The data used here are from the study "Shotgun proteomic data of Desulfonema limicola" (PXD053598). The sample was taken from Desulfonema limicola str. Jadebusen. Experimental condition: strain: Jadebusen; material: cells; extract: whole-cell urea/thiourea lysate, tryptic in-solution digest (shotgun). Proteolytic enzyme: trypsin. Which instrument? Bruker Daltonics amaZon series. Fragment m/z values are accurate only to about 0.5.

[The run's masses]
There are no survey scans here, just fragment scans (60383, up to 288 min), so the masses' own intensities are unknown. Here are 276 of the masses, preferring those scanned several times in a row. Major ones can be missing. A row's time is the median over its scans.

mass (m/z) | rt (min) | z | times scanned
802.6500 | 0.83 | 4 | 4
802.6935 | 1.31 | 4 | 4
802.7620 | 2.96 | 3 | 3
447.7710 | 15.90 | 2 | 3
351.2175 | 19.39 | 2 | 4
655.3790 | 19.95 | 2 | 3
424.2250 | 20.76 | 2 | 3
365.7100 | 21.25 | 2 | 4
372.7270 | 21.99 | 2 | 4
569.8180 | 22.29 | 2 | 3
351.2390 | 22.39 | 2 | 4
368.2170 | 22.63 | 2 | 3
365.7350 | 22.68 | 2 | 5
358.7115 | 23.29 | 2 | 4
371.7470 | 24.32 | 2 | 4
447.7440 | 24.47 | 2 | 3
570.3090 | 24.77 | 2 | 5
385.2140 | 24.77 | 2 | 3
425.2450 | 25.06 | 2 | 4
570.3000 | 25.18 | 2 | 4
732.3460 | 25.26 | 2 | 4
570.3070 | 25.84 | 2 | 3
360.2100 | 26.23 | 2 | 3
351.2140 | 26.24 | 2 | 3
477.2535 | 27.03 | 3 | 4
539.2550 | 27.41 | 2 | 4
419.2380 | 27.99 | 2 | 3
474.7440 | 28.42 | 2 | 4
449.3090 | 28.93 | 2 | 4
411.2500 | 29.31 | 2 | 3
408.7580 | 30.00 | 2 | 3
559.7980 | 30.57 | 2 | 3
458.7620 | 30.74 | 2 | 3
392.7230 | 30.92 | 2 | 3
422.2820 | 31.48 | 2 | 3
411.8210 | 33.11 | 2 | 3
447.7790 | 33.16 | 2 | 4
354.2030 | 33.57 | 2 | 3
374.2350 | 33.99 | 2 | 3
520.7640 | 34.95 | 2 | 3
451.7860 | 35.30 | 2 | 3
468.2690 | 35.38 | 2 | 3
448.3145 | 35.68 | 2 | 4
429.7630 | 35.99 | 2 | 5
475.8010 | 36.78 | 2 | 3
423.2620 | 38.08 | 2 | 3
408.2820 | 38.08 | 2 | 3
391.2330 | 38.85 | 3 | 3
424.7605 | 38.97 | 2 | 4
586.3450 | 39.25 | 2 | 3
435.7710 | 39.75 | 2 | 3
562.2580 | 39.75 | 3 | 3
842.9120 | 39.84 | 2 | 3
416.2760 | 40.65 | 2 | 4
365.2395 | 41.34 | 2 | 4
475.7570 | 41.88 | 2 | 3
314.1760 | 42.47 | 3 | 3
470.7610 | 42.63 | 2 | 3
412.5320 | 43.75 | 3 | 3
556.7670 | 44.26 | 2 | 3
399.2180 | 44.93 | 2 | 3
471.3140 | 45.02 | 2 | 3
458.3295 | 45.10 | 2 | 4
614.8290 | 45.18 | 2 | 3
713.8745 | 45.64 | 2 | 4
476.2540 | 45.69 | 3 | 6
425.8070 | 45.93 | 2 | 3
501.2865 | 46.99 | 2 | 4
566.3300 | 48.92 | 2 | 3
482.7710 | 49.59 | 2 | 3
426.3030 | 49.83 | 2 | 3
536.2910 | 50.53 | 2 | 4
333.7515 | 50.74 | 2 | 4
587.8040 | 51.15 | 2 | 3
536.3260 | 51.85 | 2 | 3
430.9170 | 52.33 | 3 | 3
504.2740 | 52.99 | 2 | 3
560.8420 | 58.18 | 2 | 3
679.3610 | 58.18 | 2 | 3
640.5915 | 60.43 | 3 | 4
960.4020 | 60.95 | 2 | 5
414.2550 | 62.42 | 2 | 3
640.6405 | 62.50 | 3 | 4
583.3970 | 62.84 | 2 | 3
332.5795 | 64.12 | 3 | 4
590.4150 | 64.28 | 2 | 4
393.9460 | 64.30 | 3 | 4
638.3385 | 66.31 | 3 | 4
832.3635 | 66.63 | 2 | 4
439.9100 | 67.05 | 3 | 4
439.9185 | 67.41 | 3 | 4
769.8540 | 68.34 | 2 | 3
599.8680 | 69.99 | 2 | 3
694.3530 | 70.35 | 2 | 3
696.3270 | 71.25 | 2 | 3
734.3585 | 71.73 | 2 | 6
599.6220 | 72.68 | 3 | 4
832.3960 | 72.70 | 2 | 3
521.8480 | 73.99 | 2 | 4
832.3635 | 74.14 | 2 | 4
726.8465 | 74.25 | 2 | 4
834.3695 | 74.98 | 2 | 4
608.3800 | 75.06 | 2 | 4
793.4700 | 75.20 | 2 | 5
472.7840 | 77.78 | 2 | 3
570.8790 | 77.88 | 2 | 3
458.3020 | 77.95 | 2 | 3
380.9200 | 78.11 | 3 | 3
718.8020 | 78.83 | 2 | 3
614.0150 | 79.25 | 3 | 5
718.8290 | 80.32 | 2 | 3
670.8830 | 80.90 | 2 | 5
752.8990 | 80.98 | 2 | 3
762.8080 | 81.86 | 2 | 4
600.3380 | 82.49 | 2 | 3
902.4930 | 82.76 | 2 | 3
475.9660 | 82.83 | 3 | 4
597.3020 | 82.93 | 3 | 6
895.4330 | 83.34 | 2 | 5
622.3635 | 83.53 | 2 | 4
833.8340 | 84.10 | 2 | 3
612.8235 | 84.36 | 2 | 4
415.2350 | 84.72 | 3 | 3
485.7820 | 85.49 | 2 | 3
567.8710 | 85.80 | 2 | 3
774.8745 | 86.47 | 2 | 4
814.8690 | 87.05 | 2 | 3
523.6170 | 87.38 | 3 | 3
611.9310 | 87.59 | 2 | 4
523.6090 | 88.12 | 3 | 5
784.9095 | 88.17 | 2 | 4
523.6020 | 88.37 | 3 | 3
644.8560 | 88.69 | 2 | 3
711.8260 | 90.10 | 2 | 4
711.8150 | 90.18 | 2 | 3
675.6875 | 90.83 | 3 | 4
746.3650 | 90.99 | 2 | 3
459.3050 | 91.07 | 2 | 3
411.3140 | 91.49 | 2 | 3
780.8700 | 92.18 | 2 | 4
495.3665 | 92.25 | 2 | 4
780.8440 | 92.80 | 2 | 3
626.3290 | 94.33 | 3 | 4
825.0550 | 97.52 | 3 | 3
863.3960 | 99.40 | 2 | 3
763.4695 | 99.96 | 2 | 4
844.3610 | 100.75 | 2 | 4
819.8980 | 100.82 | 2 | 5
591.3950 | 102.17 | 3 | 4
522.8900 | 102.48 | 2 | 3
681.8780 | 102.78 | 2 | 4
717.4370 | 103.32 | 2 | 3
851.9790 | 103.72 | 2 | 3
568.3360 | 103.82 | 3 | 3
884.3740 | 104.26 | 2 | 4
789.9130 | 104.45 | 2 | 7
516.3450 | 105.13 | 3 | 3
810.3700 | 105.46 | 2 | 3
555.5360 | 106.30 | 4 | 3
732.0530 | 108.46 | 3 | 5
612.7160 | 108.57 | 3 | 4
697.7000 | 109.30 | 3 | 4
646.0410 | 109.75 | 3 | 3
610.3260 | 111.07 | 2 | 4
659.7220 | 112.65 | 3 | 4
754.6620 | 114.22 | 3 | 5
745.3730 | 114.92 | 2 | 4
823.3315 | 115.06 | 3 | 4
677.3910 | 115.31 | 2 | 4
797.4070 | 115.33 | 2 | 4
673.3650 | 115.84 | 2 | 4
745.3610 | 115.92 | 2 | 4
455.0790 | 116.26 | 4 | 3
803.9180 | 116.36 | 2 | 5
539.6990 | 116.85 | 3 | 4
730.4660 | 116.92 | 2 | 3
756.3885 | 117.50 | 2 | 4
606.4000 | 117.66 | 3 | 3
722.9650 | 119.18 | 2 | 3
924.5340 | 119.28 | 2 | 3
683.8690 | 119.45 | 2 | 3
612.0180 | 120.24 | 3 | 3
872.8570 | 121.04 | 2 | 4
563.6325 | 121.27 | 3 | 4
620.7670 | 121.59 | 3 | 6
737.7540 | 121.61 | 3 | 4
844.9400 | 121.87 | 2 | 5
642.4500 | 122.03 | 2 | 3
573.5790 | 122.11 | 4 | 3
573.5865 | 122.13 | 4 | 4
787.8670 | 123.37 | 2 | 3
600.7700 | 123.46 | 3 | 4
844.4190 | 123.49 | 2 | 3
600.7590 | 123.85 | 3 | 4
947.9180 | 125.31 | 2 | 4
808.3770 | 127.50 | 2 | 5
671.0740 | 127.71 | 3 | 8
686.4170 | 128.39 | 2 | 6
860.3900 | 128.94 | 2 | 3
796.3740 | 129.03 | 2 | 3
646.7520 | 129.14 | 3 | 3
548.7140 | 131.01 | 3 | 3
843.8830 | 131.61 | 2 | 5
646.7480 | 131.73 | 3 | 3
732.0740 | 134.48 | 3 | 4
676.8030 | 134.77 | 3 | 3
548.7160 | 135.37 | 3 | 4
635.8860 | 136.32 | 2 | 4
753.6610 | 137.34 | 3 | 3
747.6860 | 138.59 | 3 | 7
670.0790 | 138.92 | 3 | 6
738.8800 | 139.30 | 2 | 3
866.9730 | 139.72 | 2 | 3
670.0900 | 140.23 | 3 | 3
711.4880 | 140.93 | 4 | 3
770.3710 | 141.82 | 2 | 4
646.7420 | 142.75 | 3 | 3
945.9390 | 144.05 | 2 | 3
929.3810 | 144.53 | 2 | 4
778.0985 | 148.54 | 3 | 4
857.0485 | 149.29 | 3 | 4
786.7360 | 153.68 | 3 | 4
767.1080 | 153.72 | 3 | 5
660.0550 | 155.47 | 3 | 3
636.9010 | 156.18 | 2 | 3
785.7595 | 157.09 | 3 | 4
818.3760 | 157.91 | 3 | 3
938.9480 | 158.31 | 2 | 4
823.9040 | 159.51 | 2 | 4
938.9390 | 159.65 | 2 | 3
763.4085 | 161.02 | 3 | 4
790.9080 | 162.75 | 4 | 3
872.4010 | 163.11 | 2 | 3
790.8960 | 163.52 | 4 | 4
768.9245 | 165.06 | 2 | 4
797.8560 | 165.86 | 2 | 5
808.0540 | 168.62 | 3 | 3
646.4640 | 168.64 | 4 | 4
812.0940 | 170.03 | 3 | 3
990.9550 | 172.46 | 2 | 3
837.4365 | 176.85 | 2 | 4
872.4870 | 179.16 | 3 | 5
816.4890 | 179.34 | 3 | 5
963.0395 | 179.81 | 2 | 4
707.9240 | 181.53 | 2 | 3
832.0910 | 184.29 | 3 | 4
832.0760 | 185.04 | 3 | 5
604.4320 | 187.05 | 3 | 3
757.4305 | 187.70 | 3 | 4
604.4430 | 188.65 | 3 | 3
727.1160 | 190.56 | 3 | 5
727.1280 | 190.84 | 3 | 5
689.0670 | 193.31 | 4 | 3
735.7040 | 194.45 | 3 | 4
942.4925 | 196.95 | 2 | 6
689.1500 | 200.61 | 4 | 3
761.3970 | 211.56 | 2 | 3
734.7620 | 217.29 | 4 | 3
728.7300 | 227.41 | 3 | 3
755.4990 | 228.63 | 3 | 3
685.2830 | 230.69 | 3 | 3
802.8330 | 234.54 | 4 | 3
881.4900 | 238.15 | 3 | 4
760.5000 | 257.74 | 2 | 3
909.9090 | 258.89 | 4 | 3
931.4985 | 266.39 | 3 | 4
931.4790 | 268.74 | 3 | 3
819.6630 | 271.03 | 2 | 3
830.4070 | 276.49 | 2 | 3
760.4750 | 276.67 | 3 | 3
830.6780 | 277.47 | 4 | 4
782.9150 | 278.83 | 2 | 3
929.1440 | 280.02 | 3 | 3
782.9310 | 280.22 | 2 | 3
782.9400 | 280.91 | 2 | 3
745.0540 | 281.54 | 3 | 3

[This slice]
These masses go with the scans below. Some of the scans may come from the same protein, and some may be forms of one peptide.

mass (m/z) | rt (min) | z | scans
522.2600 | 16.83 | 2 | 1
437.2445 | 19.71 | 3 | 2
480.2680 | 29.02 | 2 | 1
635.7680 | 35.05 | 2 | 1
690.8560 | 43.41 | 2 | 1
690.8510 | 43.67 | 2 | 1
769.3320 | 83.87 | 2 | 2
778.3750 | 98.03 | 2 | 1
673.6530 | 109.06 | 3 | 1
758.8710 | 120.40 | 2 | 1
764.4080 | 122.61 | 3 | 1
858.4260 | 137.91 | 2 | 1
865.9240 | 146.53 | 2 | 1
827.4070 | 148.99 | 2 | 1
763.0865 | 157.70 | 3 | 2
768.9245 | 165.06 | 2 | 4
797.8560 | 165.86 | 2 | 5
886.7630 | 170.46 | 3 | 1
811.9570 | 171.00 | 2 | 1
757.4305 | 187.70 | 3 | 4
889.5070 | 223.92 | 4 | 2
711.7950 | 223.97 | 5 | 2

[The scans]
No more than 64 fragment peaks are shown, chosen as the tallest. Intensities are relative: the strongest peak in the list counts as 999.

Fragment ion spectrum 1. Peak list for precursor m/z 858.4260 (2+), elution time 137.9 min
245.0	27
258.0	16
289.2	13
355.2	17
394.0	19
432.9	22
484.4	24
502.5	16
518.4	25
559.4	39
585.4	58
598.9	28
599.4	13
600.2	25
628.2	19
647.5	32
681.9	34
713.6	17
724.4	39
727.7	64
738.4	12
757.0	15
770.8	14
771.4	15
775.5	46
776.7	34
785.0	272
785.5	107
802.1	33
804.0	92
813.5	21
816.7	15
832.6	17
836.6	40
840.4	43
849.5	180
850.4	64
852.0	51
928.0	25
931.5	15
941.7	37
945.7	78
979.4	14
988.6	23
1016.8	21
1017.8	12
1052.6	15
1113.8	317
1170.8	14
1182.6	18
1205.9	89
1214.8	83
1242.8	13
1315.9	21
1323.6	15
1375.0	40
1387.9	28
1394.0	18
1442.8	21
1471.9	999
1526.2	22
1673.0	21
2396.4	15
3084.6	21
Putative peptide: FPPC(+57.02)TPAGIQEMIVR
Certainty: confident, 99%
Source protein: Bifunctional protein FolD (folD, A0A975GHJ6)
Annotation: 484.4 b4-H2O, 518.4 y4, 585.4 b5-H2O, 647.5 y5, 727.7 y13-H2O²⁺, 775.5 y6, 785.0 y14²⁺, 849.5 p-H2O²⁺, 941.7 b9, 945.7 y8, 1016.8 y9, 1017.8 y9 isotope, 1052.6 b10-NH3, 1113.8 y10, 1214.8 y11, 1375.0 y12, 1442.8 b13, 1471.9 y13

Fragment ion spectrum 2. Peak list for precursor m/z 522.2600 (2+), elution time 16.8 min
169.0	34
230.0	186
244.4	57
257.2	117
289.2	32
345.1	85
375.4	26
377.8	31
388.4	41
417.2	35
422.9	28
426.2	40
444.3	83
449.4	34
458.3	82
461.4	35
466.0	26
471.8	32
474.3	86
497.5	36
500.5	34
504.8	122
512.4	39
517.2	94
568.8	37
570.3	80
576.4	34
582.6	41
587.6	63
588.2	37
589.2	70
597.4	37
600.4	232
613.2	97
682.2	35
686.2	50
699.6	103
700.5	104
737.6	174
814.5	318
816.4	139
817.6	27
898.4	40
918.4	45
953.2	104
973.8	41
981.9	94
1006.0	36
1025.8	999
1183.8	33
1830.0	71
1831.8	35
Putative peptide: TKDLAAHC(+57.02)K
Certainty: confident, 99%
Source protein: Bifunctional protein FolD (folD, A0A975GHJ6)
Annotation: 230.0 b2 or b4²⁺, 289.2 y2-H2O, 345.1 b3, 426.2 y3-H2O, 444.3 y3, 449.4 b8²⁺, 458.3 b4, 471.8 y8²⁺, 512.4 b5-NH3, 600.4 b6, 699.6 y6, 737.6 b7, 814.5 y7

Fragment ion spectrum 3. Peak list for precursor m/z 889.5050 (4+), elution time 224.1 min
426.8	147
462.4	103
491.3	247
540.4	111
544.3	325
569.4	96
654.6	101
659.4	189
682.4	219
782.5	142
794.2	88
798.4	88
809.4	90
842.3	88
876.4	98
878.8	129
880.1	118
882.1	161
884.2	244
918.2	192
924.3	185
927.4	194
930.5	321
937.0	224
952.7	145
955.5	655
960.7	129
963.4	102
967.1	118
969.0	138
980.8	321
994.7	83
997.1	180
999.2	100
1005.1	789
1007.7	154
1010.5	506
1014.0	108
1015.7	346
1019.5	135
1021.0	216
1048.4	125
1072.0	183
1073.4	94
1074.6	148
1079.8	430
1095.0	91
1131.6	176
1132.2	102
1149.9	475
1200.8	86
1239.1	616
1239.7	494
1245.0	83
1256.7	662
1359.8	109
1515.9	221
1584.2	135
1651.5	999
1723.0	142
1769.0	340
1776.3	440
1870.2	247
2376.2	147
Putative peptide: RADILIVAAGVPELVKPEWIKPGAC(+57.02)VIDVGVNR
Certainty: probable, 90%
Source protein: Bifunctional protein FolD (folD, A0A975GHJ6)
Annotation: 426.8 b8²⁺, 462.4 b9²⁺, 491.3 b10²⁺, 540.4 b11²⁺, 544.3 y5, 569.4 b5, 654.6 a6, 659.4 y6, 682.4 b6, 937.0 b18²⁺, 952.7 a10 or y27-H2O³⁺, 955.5 y17²⁺, 980.8 b10, 1019.5 y18²⁺, 1072.0 y30³⁺, 1079.8 b11, 1149.9 b21²⁺, 1239.1 y22²⁺, 1239.7 y12-NH3, 1256.7 y12, 1584.2 b30²⁺

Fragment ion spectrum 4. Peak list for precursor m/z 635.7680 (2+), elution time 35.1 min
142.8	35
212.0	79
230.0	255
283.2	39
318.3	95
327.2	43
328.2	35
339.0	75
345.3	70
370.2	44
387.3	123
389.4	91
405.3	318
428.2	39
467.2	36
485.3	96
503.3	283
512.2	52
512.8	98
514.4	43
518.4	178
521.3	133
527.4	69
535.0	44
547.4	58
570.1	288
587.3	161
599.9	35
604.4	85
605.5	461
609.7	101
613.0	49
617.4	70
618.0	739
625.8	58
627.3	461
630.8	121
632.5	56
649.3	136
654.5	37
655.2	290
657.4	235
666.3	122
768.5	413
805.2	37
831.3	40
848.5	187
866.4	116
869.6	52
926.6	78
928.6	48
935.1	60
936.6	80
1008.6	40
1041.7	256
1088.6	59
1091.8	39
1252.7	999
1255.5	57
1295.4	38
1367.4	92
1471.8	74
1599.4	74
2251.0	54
Putative peptide: NDDGTYSISGNK
Certainty: confident, 99%
Source protein: 3-methylmercaptopropionyl-CoA dehydrogenase (acdA3, A0A975BA48)
Annotation: 230.0 b2, 318.3 y3, 327.2 b3-H2O, 345.3 b3, 387.3 y4-H2O, 405.3 y4, 485.3 b5-H2O, 503.3 b5, 512.2 y10-H2O²⁺, 518.4 y5, 521.3 y10²⁺, 570.1 y11-H2O²⁺, 587.3 y6-H2O, 605.5 y6, 627.3 p-H2O²⁺, 649.3 b6-NH3, 666.3 b6, 768.5 y7, 848.5 b8-H2O, 866.4 b8, 869.6 y8, 926.6 y9, 936.6 b9-NH3, 1041.7 y10

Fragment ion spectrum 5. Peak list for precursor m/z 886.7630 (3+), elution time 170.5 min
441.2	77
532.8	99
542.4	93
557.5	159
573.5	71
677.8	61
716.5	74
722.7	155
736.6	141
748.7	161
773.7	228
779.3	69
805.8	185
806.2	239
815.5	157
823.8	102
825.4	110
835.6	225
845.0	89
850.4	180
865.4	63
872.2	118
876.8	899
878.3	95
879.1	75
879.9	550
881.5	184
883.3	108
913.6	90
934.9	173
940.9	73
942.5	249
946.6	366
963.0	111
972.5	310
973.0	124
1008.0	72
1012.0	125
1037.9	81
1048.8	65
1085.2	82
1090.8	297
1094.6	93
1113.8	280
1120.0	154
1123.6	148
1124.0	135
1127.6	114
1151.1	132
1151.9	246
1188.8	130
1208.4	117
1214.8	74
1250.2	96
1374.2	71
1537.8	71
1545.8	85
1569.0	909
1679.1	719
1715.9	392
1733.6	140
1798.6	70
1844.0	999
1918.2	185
Putative peptide: LMIGGDEVKFPPC(+57.02)TPAGIQEMIVR
Certainty: probable, 90%
Source protein: Bifunctional protein FolD (folD, A0A975GHJ6)
Annotation: 557.5 y10²⁺, 716.5 b7, 736.6 y13²⁺, 773.7 b14²⁺, 805.8 y22³⁺, 815.5 b8, 913.6 y16-H2O²⁺, 942.5 b18²⁺, 972.5 y17²⁺, 1085.2 y19-H2O²⁺, 1090.8 b10, 1113.8 y10, 1127.6 b21-H2O²⁺, 1151.1 y21²⁺, 1214.8 y11, 1545.8 b14, 1569.0 y14, 1715.9 y15, 1844.0 y16

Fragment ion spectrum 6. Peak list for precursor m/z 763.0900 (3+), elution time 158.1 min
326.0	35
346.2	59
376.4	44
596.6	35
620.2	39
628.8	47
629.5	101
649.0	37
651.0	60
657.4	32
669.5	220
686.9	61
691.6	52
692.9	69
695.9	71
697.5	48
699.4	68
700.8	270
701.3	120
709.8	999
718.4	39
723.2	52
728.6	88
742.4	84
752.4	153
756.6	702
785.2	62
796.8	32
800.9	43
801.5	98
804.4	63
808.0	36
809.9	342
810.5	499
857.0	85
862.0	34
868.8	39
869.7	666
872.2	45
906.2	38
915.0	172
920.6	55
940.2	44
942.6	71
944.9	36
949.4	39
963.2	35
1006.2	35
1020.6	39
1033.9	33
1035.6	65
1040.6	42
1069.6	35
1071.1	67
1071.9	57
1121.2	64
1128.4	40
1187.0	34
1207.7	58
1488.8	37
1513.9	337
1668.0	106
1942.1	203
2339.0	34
Putative peptide: KQFPQVDPYDSLISPIIQAK
Certainty: confident, 99%
Source protein: Quinone interacting membrane bound oxidoreductase, subunit B (qmoB, A0A975GFQ6)
Annotation: 346.2 y3, 376.4 a3, 629.5 b5, 669.5 y6, 700.8 b12-H2O²⁺, 709.8 b12²⁺, 723.2 y13²⁺, 728.6 b6, 756.6 y7, 809.9 b14²⁺, 869.7 y8, 906.2 b16-H2O²⁺, 915.0 b16²⁺, 942.6 y17²⁺, 1035.6 b18²⁺, 1513.9 b13-H2O, 1942.1 b17

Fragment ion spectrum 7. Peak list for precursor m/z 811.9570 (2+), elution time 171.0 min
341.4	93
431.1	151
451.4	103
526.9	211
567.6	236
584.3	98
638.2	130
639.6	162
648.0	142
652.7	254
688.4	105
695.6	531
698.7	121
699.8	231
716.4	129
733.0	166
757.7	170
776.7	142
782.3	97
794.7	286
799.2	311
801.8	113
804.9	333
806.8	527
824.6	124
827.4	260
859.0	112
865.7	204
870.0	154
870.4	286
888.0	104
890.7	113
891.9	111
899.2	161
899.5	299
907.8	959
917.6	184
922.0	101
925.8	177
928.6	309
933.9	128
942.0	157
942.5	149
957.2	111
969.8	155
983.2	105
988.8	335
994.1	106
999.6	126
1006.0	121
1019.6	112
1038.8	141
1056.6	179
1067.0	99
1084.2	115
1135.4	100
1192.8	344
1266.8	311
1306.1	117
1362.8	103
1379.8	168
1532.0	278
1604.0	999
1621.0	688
Putative peptide: DDSIN(+0.98)GILVQLPLPK
Certainty: probable, 90%
Source protein: Bifunctional protein FolD (folD, A0A975GHJ6)
Annotation: 567.6 y5, 695.6 y6, 716.4 b7, 794.7 y7, 890.7 y8-NH3, 907.8 y8, 928.6 b9, 1056.6 b10, 1192.8 y11, 1266.8 b12, 1306.1 y12, 1362.8 b13-NH3, 1379.8 b13

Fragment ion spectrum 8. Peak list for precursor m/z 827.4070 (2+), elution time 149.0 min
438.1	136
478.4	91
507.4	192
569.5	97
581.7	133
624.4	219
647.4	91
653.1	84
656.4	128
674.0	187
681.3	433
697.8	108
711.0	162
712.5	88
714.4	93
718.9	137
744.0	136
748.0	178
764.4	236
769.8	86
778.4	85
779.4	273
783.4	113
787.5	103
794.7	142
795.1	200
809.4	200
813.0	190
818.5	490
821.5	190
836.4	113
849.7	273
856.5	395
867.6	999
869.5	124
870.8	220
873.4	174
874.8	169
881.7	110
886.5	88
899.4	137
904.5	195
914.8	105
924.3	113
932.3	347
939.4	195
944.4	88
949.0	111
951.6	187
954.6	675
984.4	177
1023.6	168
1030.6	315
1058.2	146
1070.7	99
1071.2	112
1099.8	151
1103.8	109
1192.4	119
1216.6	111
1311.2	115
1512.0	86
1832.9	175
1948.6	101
Putative peptide: DIQDAIMSVGGEFGSK
Certainty: probable, 90%
Source protein: C4-TRAP dicarboxylate transporter periplasmatic binding protein (dctP2, A0A975GGC3)
Annotation: 438.1 y4, 624.4 y6, 656.4 b6, 681.3 y7, 787.5 b7, 818.5 p-H2O²⁺, 856.5 b8-H2O, 867.6 y9, 1030.6 b10, 1216.6 b12

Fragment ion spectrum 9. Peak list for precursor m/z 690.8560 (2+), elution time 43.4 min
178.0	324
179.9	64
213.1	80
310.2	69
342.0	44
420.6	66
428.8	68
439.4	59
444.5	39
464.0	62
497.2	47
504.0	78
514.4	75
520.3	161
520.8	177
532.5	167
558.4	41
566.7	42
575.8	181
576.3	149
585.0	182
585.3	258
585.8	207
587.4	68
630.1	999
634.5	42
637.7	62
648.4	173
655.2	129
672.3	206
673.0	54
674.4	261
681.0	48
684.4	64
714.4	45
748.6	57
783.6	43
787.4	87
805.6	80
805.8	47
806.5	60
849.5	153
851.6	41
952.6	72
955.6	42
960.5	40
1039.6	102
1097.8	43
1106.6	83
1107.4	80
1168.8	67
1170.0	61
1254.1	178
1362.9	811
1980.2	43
Putative peptide: LVESFGTDEQKK
Certainty: confident, 99%
Source protein: 3-methylmercaptopropionyl-CoA dehydrogenase (acdA3, A0A975BA48)
Annotation: 213.1 b2, 514.4 y4-H2O, 520.3 y9²⁺, 532.5 y4, 558.4 b5-H2O, 575.8 y10-H2O²⁺, 576.3 b5, 585.0 y10²⁺, 634.5 y11²⁺, 748.6 y6, 787.4 y7-H2O, 805.6 y7, 849.5 b8, 952.6 y8, 960.5 b9-H2O, 1039.6 y9, 1106.6 b10, 1168.8 y10, 1170.0 y10 isotope

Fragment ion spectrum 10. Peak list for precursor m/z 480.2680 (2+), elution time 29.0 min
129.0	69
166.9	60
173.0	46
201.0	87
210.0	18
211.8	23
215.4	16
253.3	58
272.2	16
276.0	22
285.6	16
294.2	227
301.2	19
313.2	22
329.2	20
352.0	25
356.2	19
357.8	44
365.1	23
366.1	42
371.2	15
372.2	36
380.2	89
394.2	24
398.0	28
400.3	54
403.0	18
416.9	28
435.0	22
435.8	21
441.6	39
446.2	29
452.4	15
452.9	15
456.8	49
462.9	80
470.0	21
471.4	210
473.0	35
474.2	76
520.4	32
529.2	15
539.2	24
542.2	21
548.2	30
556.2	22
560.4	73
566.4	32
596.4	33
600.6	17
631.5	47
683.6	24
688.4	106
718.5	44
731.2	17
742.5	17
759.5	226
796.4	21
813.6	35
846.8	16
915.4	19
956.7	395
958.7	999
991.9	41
Putative peptide: LSAGAENVAK
Certainty: confident, 98%
Source protein: SH3 domain-containing protein (dnl_14240, A0A975GFH0)
Annotation: 272.2 b3, 329.2 b4, 380.2 y8²⁺, 400.3 b5, 471.4 p-H2O²⁺, 560.4 y5, 631.5 y6, 688.4 y7, 759.5 y8, 796.4 b9-NH3, 813.6 b9

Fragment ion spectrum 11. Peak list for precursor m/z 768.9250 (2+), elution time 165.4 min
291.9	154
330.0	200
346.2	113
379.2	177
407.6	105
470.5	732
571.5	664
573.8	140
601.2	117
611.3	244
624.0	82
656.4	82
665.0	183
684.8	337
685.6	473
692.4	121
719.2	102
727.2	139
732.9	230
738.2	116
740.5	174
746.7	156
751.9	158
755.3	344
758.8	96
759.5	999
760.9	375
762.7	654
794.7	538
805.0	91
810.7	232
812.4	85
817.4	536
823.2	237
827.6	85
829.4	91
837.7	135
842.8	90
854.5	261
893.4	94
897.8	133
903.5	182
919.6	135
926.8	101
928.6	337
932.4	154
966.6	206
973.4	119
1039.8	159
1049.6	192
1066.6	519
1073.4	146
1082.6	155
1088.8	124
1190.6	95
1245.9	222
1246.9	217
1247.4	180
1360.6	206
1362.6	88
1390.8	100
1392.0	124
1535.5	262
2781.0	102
Putative peptide: YQGMMELLTPIIK
Certainty: confident, 99%
Source protein: 3-methylmercaptopropionyl-CoA dehydrogenase (acdA3, A0A975BA48)
Annotation: 470.5 y4, 571.5 y5, 611.3 b5, 684.8 y6, 740.5 b6, 759.5 p-H2O²⁺, 760.9 p-NH3²⁺, 926.8 y8, 966.6 b8, 1039.8 y9-H2O, 1049.6 b9-H2O, 1245.9 y11, 1246.9 y11 isotope, 1390.8 b12

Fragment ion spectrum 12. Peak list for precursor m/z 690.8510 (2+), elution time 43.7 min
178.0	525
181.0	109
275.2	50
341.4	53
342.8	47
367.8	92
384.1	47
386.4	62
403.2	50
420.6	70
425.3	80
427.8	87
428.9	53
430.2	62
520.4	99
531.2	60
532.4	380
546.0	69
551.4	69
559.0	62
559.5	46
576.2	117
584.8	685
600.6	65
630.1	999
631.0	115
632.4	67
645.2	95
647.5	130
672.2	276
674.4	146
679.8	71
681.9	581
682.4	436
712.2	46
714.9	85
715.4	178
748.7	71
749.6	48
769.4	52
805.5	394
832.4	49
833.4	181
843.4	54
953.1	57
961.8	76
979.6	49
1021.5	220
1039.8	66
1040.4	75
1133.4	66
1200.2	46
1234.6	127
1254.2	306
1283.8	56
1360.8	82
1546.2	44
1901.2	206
The same precursor as scan 9 and at about the same time. The peaks in common include that scan's b5, y4, y6, y7, y9, y9²⁺ and y10²⁺.
Putative peptide: LVESFGTDEQKK
Certainty: confident, 99%
Source protein: 3-methylmercaptopropionyl-CoA dehydrogenase (acdA3, A0A975BA48)
Annotation: 275.2 y2, 386.4 y3-NH3, 520.4 y9²⁺, 532.4 y4, 576.2 b5, 584.8 y10²⁺, 647.5 y5, 681.9 p-H2O²⁺, 748.7 y6, 805.5 y7, 832.4 b8-NH3, 1021.5 y9-H2O, 1039.8 y9, 1234.6 b11

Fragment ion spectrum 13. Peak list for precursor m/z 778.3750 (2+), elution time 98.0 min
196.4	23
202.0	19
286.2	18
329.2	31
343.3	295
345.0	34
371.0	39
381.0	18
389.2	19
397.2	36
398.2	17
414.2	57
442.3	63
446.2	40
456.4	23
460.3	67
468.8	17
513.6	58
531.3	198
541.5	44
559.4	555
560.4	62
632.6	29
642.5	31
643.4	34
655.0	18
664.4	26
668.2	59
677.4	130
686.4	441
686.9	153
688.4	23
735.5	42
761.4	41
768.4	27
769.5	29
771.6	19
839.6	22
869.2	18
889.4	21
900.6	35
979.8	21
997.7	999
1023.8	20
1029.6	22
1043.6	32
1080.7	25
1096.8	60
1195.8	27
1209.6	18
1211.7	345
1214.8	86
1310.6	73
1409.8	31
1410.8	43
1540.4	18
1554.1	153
Putative peptide: ALC(+57.02)DVPEEEGLPVK
Certainty: confident, 99%
Source protein: Quinone interacting membrane bound oxidoreductase, subunit B (qmoB, A0A975GFQ6)
Annotation: 343.3 y3, 442.3 b4-H2O, 456.4 y4, 460.3 b4, 513.6 y5, 531.3 a5, 541.5 b5-H2O, 559.4 b5, 560.4 b5 isotope, 642.5 y6, 677.4 y12-H2O²⁺, 686.4 y12²⁺, 768.4 b7-NH3, 769.5 p-H2O²⁺, 900.6 y8, 997.7 y9, 1043.6 b9, 1096.8 y10, 1211.7 y11, 1310.6 b12, 1409.8 b13

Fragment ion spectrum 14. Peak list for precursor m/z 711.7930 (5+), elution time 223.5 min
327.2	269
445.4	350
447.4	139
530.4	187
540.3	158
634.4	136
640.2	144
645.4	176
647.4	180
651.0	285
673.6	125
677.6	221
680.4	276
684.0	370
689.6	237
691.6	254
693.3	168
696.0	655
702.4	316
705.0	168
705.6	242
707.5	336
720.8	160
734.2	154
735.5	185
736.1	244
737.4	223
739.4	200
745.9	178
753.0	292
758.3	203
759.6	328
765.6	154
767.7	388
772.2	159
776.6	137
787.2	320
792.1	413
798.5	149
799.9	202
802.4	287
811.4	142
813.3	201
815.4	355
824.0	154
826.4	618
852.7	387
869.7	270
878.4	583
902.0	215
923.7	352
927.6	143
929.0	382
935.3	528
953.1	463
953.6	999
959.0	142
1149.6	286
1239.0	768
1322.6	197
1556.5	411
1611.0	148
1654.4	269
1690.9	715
Putative peptide: ADILIVAAGVPELVKPEWIKPGAC(+57.02)VIDVGVNRVG
Certainty: probable, 85%
Source protein: Bifunctional protein FolD (folD, A0A975GHJ6)
Annotation: 445.4 y4, 689.6 y19³⁺, 745.9 b15²⁺, 767.7 b8, 798.5 y8-NH3, 815.4 y8, 878.4 y24³⁺, 923.7 b10, 1149.6 b22²⁺ or b12, 1690.9 b32²⁺

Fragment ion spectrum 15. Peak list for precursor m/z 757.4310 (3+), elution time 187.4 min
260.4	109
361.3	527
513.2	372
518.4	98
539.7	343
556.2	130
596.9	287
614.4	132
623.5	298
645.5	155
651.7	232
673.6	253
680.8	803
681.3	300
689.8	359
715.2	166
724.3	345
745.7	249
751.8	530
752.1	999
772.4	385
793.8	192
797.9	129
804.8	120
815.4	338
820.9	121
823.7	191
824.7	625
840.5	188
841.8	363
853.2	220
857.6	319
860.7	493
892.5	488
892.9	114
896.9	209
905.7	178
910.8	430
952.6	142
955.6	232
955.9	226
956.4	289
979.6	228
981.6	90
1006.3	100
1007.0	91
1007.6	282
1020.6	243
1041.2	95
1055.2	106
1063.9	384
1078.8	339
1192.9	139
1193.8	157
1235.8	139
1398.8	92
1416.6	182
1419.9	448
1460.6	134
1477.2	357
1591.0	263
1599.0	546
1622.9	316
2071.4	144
Putative peptide: VPGLVTILVGENPASISYVTLK
Certainty: confident, 99%
Source protein: Bifunctional protein FolD (folD, A0A975GHJ6)
Annotation: 260.4 y2, 361.3 y3, 596.9 y11²⁺ or b12²⁺, 623.5 y5, 645.5 b13²⁺, 681.3 b14²⁺, 689.8 y13²⁺, 724.3 b15²⁺, 751.8 p-H2O³⁺, 772.4 b16-H2O²⁺, 793.8 b8, 823.7 y7, 824.7 b17²⁺, 892.9 b9, 910.8 y8, 952.6 y18²⁺, 955.6 b19²⁺, 981.6 y9, 1006.3 b20²⁺, 1078.8 y10 or b11, 1192.9 y11 or b12, 1591.0 y15

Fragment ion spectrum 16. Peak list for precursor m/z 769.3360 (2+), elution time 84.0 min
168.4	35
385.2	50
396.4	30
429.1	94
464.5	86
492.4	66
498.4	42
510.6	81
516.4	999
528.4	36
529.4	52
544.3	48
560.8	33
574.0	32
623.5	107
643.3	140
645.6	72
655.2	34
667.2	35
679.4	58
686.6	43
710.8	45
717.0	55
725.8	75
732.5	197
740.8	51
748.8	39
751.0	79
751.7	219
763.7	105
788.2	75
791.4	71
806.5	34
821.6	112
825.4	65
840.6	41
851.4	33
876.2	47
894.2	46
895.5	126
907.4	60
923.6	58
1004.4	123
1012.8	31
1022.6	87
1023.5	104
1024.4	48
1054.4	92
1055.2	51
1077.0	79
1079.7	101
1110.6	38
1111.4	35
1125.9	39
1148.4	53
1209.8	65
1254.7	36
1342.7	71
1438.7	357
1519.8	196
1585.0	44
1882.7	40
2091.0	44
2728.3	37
Putative peptide: VPSEDDYSEPPFR
Certainty: confident, 99%
Source protein: Quinone interacting membrane bound oxidoreductase, subunit B (qmoB, A0A975GFQ6)
Annotation: 385.2 a4, 498.4 y4-H2O, 516.4 y4, 528.4 b5, 643.3 b6, 645.6 y5, 732.5 y6, 806.5 b7, 895.5 y7, 1004.4 b9-H2O, 1022.6 b9, 1254.7 y10, 1438.7 y12

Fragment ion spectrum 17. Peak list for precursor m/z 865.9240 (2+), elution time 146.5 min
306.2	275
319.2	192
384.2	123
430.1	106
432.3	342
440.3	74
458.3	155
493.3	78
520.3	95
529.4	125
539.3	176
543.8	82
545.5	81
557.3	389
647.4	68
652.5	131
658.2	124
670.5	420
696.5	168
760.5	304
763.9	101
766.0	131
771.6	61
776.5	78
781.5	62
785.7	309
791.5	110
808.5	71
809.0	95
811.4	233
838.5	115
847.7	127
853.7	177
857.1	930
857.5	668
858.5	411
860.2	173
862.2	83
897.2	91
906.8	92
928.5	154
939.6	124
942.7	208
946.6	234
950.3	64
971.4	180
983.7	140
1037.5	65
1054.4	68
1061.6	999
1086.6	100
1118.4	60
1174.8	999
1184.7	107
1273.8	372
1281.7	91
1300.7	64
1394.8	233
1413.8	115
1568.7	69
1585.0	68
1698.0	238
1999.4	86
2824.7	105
Putative peptide: N(+0.98)GDGLVIDADNTLLGDK
Certainty: probable, 95%
Source protein: Quinone interacting membrane bound oxidoreductase, subunit B (qmoB, A0A975GFQ6)
Annotation: 319.2 y3, 432.3 y4, 440.3 b5-H2O, 458.3 b5, 529.4 a6, 539.3 b6-H2O, 545.5 y5, 557.3 b6, 652.5 b7-H2O, 670.5 b7, 760.5 y7, 808.5 y16²⁺, 838.5 b9-H2O, 857.1 p-H2O²⁺, 928.5 y9-H2O, 946.6 y9, 1061.6 y10, 1174.8 y11, 1273.8 y12, 1281.7 b13-H2O, 1394.8 b14-H2O, 1585.0 b16

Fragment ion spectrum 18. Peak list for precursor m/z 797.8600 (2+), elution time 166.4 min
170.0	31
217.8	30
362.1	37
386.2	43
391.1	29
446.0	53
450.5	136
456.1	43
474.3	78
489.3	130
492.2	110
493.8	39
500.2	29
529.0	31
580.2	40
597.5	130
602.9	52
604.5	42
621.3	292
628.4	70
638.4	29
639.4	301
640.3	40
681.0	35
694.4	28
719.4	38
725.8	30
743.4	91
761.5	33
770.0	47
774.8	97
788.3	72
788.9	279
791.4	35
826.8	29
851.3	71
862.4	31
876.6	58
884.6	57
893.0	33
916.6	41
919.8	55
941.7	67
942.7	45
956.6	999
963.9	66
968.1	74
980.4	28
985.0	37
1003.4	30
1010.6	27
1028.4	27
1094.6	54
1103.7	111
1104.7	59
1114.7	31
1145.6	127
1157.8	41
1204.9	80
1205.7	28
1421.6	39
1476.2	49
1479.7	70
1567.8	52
Putative peptide: SGDMTFPDFFFQR
Certainty: confident, 99%
Source protein: Quinone interacting membrane bound oxidoreductase, subunit B (qmoB, A0A975GFQ6)
Annotation: 450.5 y3, 474.3 b5-H2O, 492.2 b5, 597.5 y4, 621.3 b6-H2O, 639.4 b6, 640.3 b6 isotope, 788.9 p-H2O²⁺, 851.3 b8, 956.6 y7, 1103.7 y8, 1104.7 y8 isotope, 1145.6 b10

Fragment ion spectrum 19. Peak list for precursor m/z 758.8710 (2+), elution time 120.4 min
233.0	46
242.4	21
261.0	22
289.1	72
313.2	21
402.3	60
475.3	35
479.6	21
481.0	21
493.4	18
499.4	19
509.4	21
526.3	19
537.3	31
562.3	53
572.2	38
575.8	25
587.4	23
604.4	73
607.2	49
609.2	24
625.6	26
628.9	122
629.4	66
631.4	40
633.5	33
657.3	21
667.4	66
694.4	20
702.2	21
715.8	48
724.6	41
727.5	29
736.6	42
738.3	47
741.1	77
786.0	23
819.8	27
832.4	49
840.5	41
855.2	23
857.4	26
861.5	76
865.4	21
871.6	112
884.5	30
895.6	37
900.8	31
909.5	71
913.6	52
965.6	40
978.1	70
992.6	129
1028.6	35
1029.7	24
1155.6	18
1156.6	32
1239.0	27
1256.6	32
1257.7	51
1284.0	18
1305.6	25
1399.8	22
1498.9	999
Putative peptide: LFTYC(+57.02)DLDSLNR
Certainty: confident, 99%
Source protein: Pyridine nucleotide-disulfide oxidoreductase (dnl_49520, A0A975GIG6)
Annotation: 261.0 b2, 289.1 y2, 402.3 y3, 587.4 y5-NH3, 604.4 y5, 628.9 y10²⁺, 657.3 a5, 667.4 b5-H2O, 832.4 y7, 895.6 b7-H2O, 913.6 b7, 992.6 y8, 1028.6 b8, 1029.7 b8 isotope, 1256.6 y10

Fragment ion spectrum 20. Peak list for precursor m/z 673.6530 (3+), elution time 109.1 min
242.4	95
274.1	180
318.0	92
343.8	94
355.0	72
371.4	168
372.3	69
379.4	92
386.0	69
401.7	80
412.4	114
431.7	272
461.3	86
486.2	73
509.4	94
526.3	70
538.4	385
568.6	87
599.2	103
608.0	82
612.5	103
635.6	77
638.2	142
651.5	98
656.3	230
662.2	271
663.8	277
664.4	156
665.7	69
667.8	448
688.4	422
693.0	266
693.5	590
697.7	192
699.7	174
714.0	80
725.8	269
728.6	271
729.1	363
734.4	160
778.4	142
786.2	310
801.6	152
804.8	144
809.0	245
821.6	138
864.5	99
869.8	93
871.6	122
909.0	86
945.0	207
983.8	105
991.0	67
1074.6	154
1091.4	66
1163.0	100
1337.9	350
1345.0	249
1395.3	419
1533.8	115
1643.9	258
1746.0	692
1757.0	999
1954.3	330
Putative peptide: MMDADAPNVPIIQHPDVR
Certainty: confident, 99%
Source protein: 3-methylmercaptopropionyl-CoA dehydrogenase (acdA3, A0A975BA48)
Annotation: 274.1 y2, 386.0 y10-H2O³⁺, 486.2 y4, 635.6 y11-H2O²⁺, 667.8 p-H2O³⁺, 693.0 y12²⁺, 728.6 y13²⁺, 734.4 y6-NH3, 786.2 y14²⁺, 821.6 y15²⁺, 864.5 y7, 945.0 y17²⁺, 1074.6 y9, 1533.8 b14, 1746.0 b16, 1757.0 y16

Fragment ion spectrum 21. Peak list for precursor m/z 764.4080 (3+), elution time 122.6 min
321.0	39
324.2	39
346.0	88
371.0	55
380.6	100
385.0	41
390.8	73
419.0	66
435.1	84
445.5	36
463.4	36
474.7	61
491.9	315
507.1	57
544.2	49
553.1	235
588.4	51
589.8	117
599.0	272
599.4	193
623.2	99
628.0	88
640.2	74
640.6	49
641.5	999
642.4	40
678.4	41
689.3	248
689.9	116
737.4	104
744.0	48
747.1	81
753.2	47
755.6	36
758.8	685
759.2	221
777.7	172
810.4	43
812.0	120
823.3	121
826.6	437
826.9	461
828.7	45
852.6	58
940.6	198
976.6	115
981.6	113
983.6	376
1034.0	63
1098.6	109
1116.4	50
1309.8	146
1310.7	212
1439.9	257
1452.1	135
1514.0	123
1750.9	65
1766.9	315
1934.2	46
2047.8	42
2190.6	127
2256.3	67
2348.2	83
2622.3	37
Putative peptide: ILNAIDPDKDVDGFHPVNVGR
Certainty: confident, 99%
Source protein: Bifunctional protein FolD (folD, A0A975GHJ6)
Annotation: 324.2 b3-NH3, 445.5 y4, 463.4 y8²⁺, 491.9 y9²⁺, 544.2 y5, 599.0 y11²⁺, 640.6 b6, 641.5 y6, 642.4 y6 isotope, 689.3 y19³⁺, 737.4 b7, 758.8 p-H2O³⁺, 826.9 y15²⁺, 852.6 b8, 940.6 y17²⁺, 1309.8 b12, 1439.9 y13, 1514.0 b14, 1766.9 y16

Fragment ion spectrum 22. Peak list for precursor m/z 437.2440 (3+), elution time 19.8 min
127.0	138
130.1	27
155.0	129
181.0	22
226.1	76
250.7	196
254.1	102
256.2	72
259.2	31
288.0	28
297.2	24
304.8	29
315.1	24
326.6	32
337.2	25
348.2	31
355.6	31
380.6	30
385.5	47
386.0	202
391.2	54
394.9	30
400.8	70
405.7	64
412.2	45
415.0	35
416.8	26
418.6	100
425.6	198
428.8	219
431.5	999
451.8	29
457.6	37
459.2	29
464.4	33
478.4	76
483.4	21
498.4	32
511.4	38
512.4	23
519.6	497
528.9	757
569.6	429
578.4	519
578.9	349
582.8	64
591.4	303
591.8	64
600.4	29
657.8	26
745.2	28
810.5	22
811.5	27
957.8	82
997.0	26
Putative peptide: GPVTRPSDGKPAK
Certainty: confident, 99%
Source protein: Quinone interacting membrane bound oxidoreductase, subunit B (qmoB, A0A975GFQ6)
Annotation: 127.0 a2, 130.1 y1-NH3, 155.0 b2, 250.7 y5²⁺, 254.1 b3, 297.2 y3-H2O, 304.8 b6²⁺, 315.1 y3, 337.2 b4-H2O, 348.2 b7²⁺, 386.0 y11³⁺, 405.7 b8²⁺, 418.6 y12³⁺, 425.6 b9-H2O²⁺ or b9-NH3²⁺, 431.5 p-H2O³⁺, 478.4 y9²⁺, 498.4 b10²⁺, 511.4 b5, 528.9 y10²⁺, 569.6 y11-H2O²⁺, 578.4 y11²⁺, 810.5 b8

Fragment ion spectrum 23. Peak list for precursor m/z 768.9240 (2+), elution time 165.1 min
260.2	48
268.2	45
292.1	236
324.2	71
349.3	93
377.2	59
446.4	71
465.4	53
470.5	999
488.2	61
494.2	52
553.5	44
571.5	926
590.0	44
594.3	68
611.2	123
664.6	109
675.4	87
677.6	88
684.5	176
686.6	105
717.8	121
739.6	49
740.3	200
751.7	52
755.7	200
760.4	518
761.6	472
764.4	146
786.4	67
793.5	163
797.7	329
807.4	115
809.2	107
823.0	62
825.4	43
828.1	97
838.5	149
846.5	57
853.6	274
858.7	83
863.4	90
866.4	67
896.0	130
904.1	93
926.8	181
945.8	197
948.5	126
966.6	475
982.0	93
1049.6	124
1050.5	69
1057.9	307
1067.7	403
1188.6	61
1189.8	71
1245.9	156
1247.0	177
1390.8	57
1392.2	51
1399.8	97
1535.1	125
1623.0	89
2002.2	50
The same precursor as scan 11 and at about the same time. Shared peaks include scan 11's b6, b8, b12, y4, y5, y6, y8 and y11.
Putative peptide: YQGMMELLTPIIK
Certainty: confident, 99%
Source protein: 3-methylmercaptopropionyl-CoA dehydrogenase (acdA3, A0A975BA48)
Annotation: 260.2 y2, 292.1 b2, 349.3 b3, 470.5 y4, 553.5 y5-H2O, 571.5 y5, 594.3 b5-NH3, 611.2 b5, 684.5 y6, 740.3 b6, 797.7 y7, 825.4 a7, 853.6 b7, 926.8 y8, 948.5 b8-H2O, 966.6 b8, 1049.6 b9-H2O, 1057.9 y9, 1067.7 b9, 1188.6 y10, 1245.9 y11, 1390.8 b12

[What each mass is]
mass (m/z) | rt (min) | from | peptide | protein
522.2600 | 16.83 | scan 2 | TKDLAAHC(+57.02)K | folD
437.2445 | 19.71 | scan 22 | GPVTRPSDGKPAK | qmoB
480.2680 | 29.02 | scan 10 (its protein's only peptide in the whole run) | LSAGAENVAK | SH3 domain-containing protein (A0A975GFH0) (rests on one peptide)
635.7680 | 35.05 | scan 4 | NDDGTYSISGNK | acdA3
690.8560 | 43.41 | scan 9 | LVESFGTDEQKK | acdA3
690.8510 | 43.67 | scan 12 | LVESFGTDEQKK | acdA3
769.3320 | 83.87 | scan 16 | VPSEDDYSEPPFR | qmoB
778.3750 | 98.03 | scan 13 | ALC(+57.02)DVPEEEGLPVK | qmoB
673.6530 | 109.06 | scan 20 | MMDADAPNVPIIQHPDVR | acdA3
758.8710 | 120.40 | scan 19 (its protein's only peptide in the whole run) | LFTYC(+57.02)DLDSLNR | Pyridine nucleotide-disulfide oxidoreductase (A0A975GIG6) (rests on one peptide)
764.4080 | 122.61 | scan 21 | ILNAIDPDKDVDGFHPVNVGR | folD
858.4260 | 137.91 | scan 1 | FPPC(+57.02)TPAGIQEMIVR | folD
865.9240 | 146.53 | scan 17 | N(+0.98)GDGLVIDADNTLLGDK | qmoB
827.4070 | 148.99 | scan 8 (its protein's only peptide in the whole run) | DIQDAIMSVGGEFGSK | dctP2 (rests on one peptide)
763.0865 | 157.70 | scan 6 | KQFPQVDPYDSLISPIIQAK | qmoB
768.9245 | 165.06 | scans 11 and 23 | YQGMMELLTPIIK | acdA3
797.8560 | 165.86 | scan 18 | SGDMTFPDFFFQR | qmoB
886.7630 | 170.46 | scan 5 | LMIGGDEVKFPPC(+57.02)TPAGIQEMIVR | folD
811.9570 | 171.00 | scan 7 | DDSIN(+0.98)GILVQLPLPK | folD
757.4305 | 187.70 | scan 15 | VPGLVTILVGENPASISYVTLK | folD
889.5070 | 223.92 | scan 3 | RADILIVAAGVPELVKPEWIKPGAC(+57.02)VIDVGVNR | folD
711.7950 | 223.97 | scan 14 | ADILIVAAGVPELVKPEWIKPGAC(+57.02)VIDVGVNRVG | folD

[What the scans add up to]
- Scans 1, 2, 3, 5, 7, 14, 15 and 21: 8 peptides of Bifunctional protein FolD (folD, A0A975GHJ6). These scans cover residues 33-54, 89-103, 110-154 and 199-242 of its 302 residues.
- Scans 4, 9, 11, 12, 20 and 23: 4 peptides of 3-methylmercaptopropionyl-CoA dehydrogenase (acdA3, A0A975BA48). These scans cover residues 136-147, 183-194, 332-349 and 388-400 of its 603 residues.
- Scans 6, 13, 16, 17, 18 and 22: 6 peptides of Quinone interacting membrane bound oxidoreductase, subunit B (qmoB, A0A975GFQ6). These scans cover residues 23-36, 191-210, 342-354, 437-453, 556-568 and 633-645 of its 778 residues.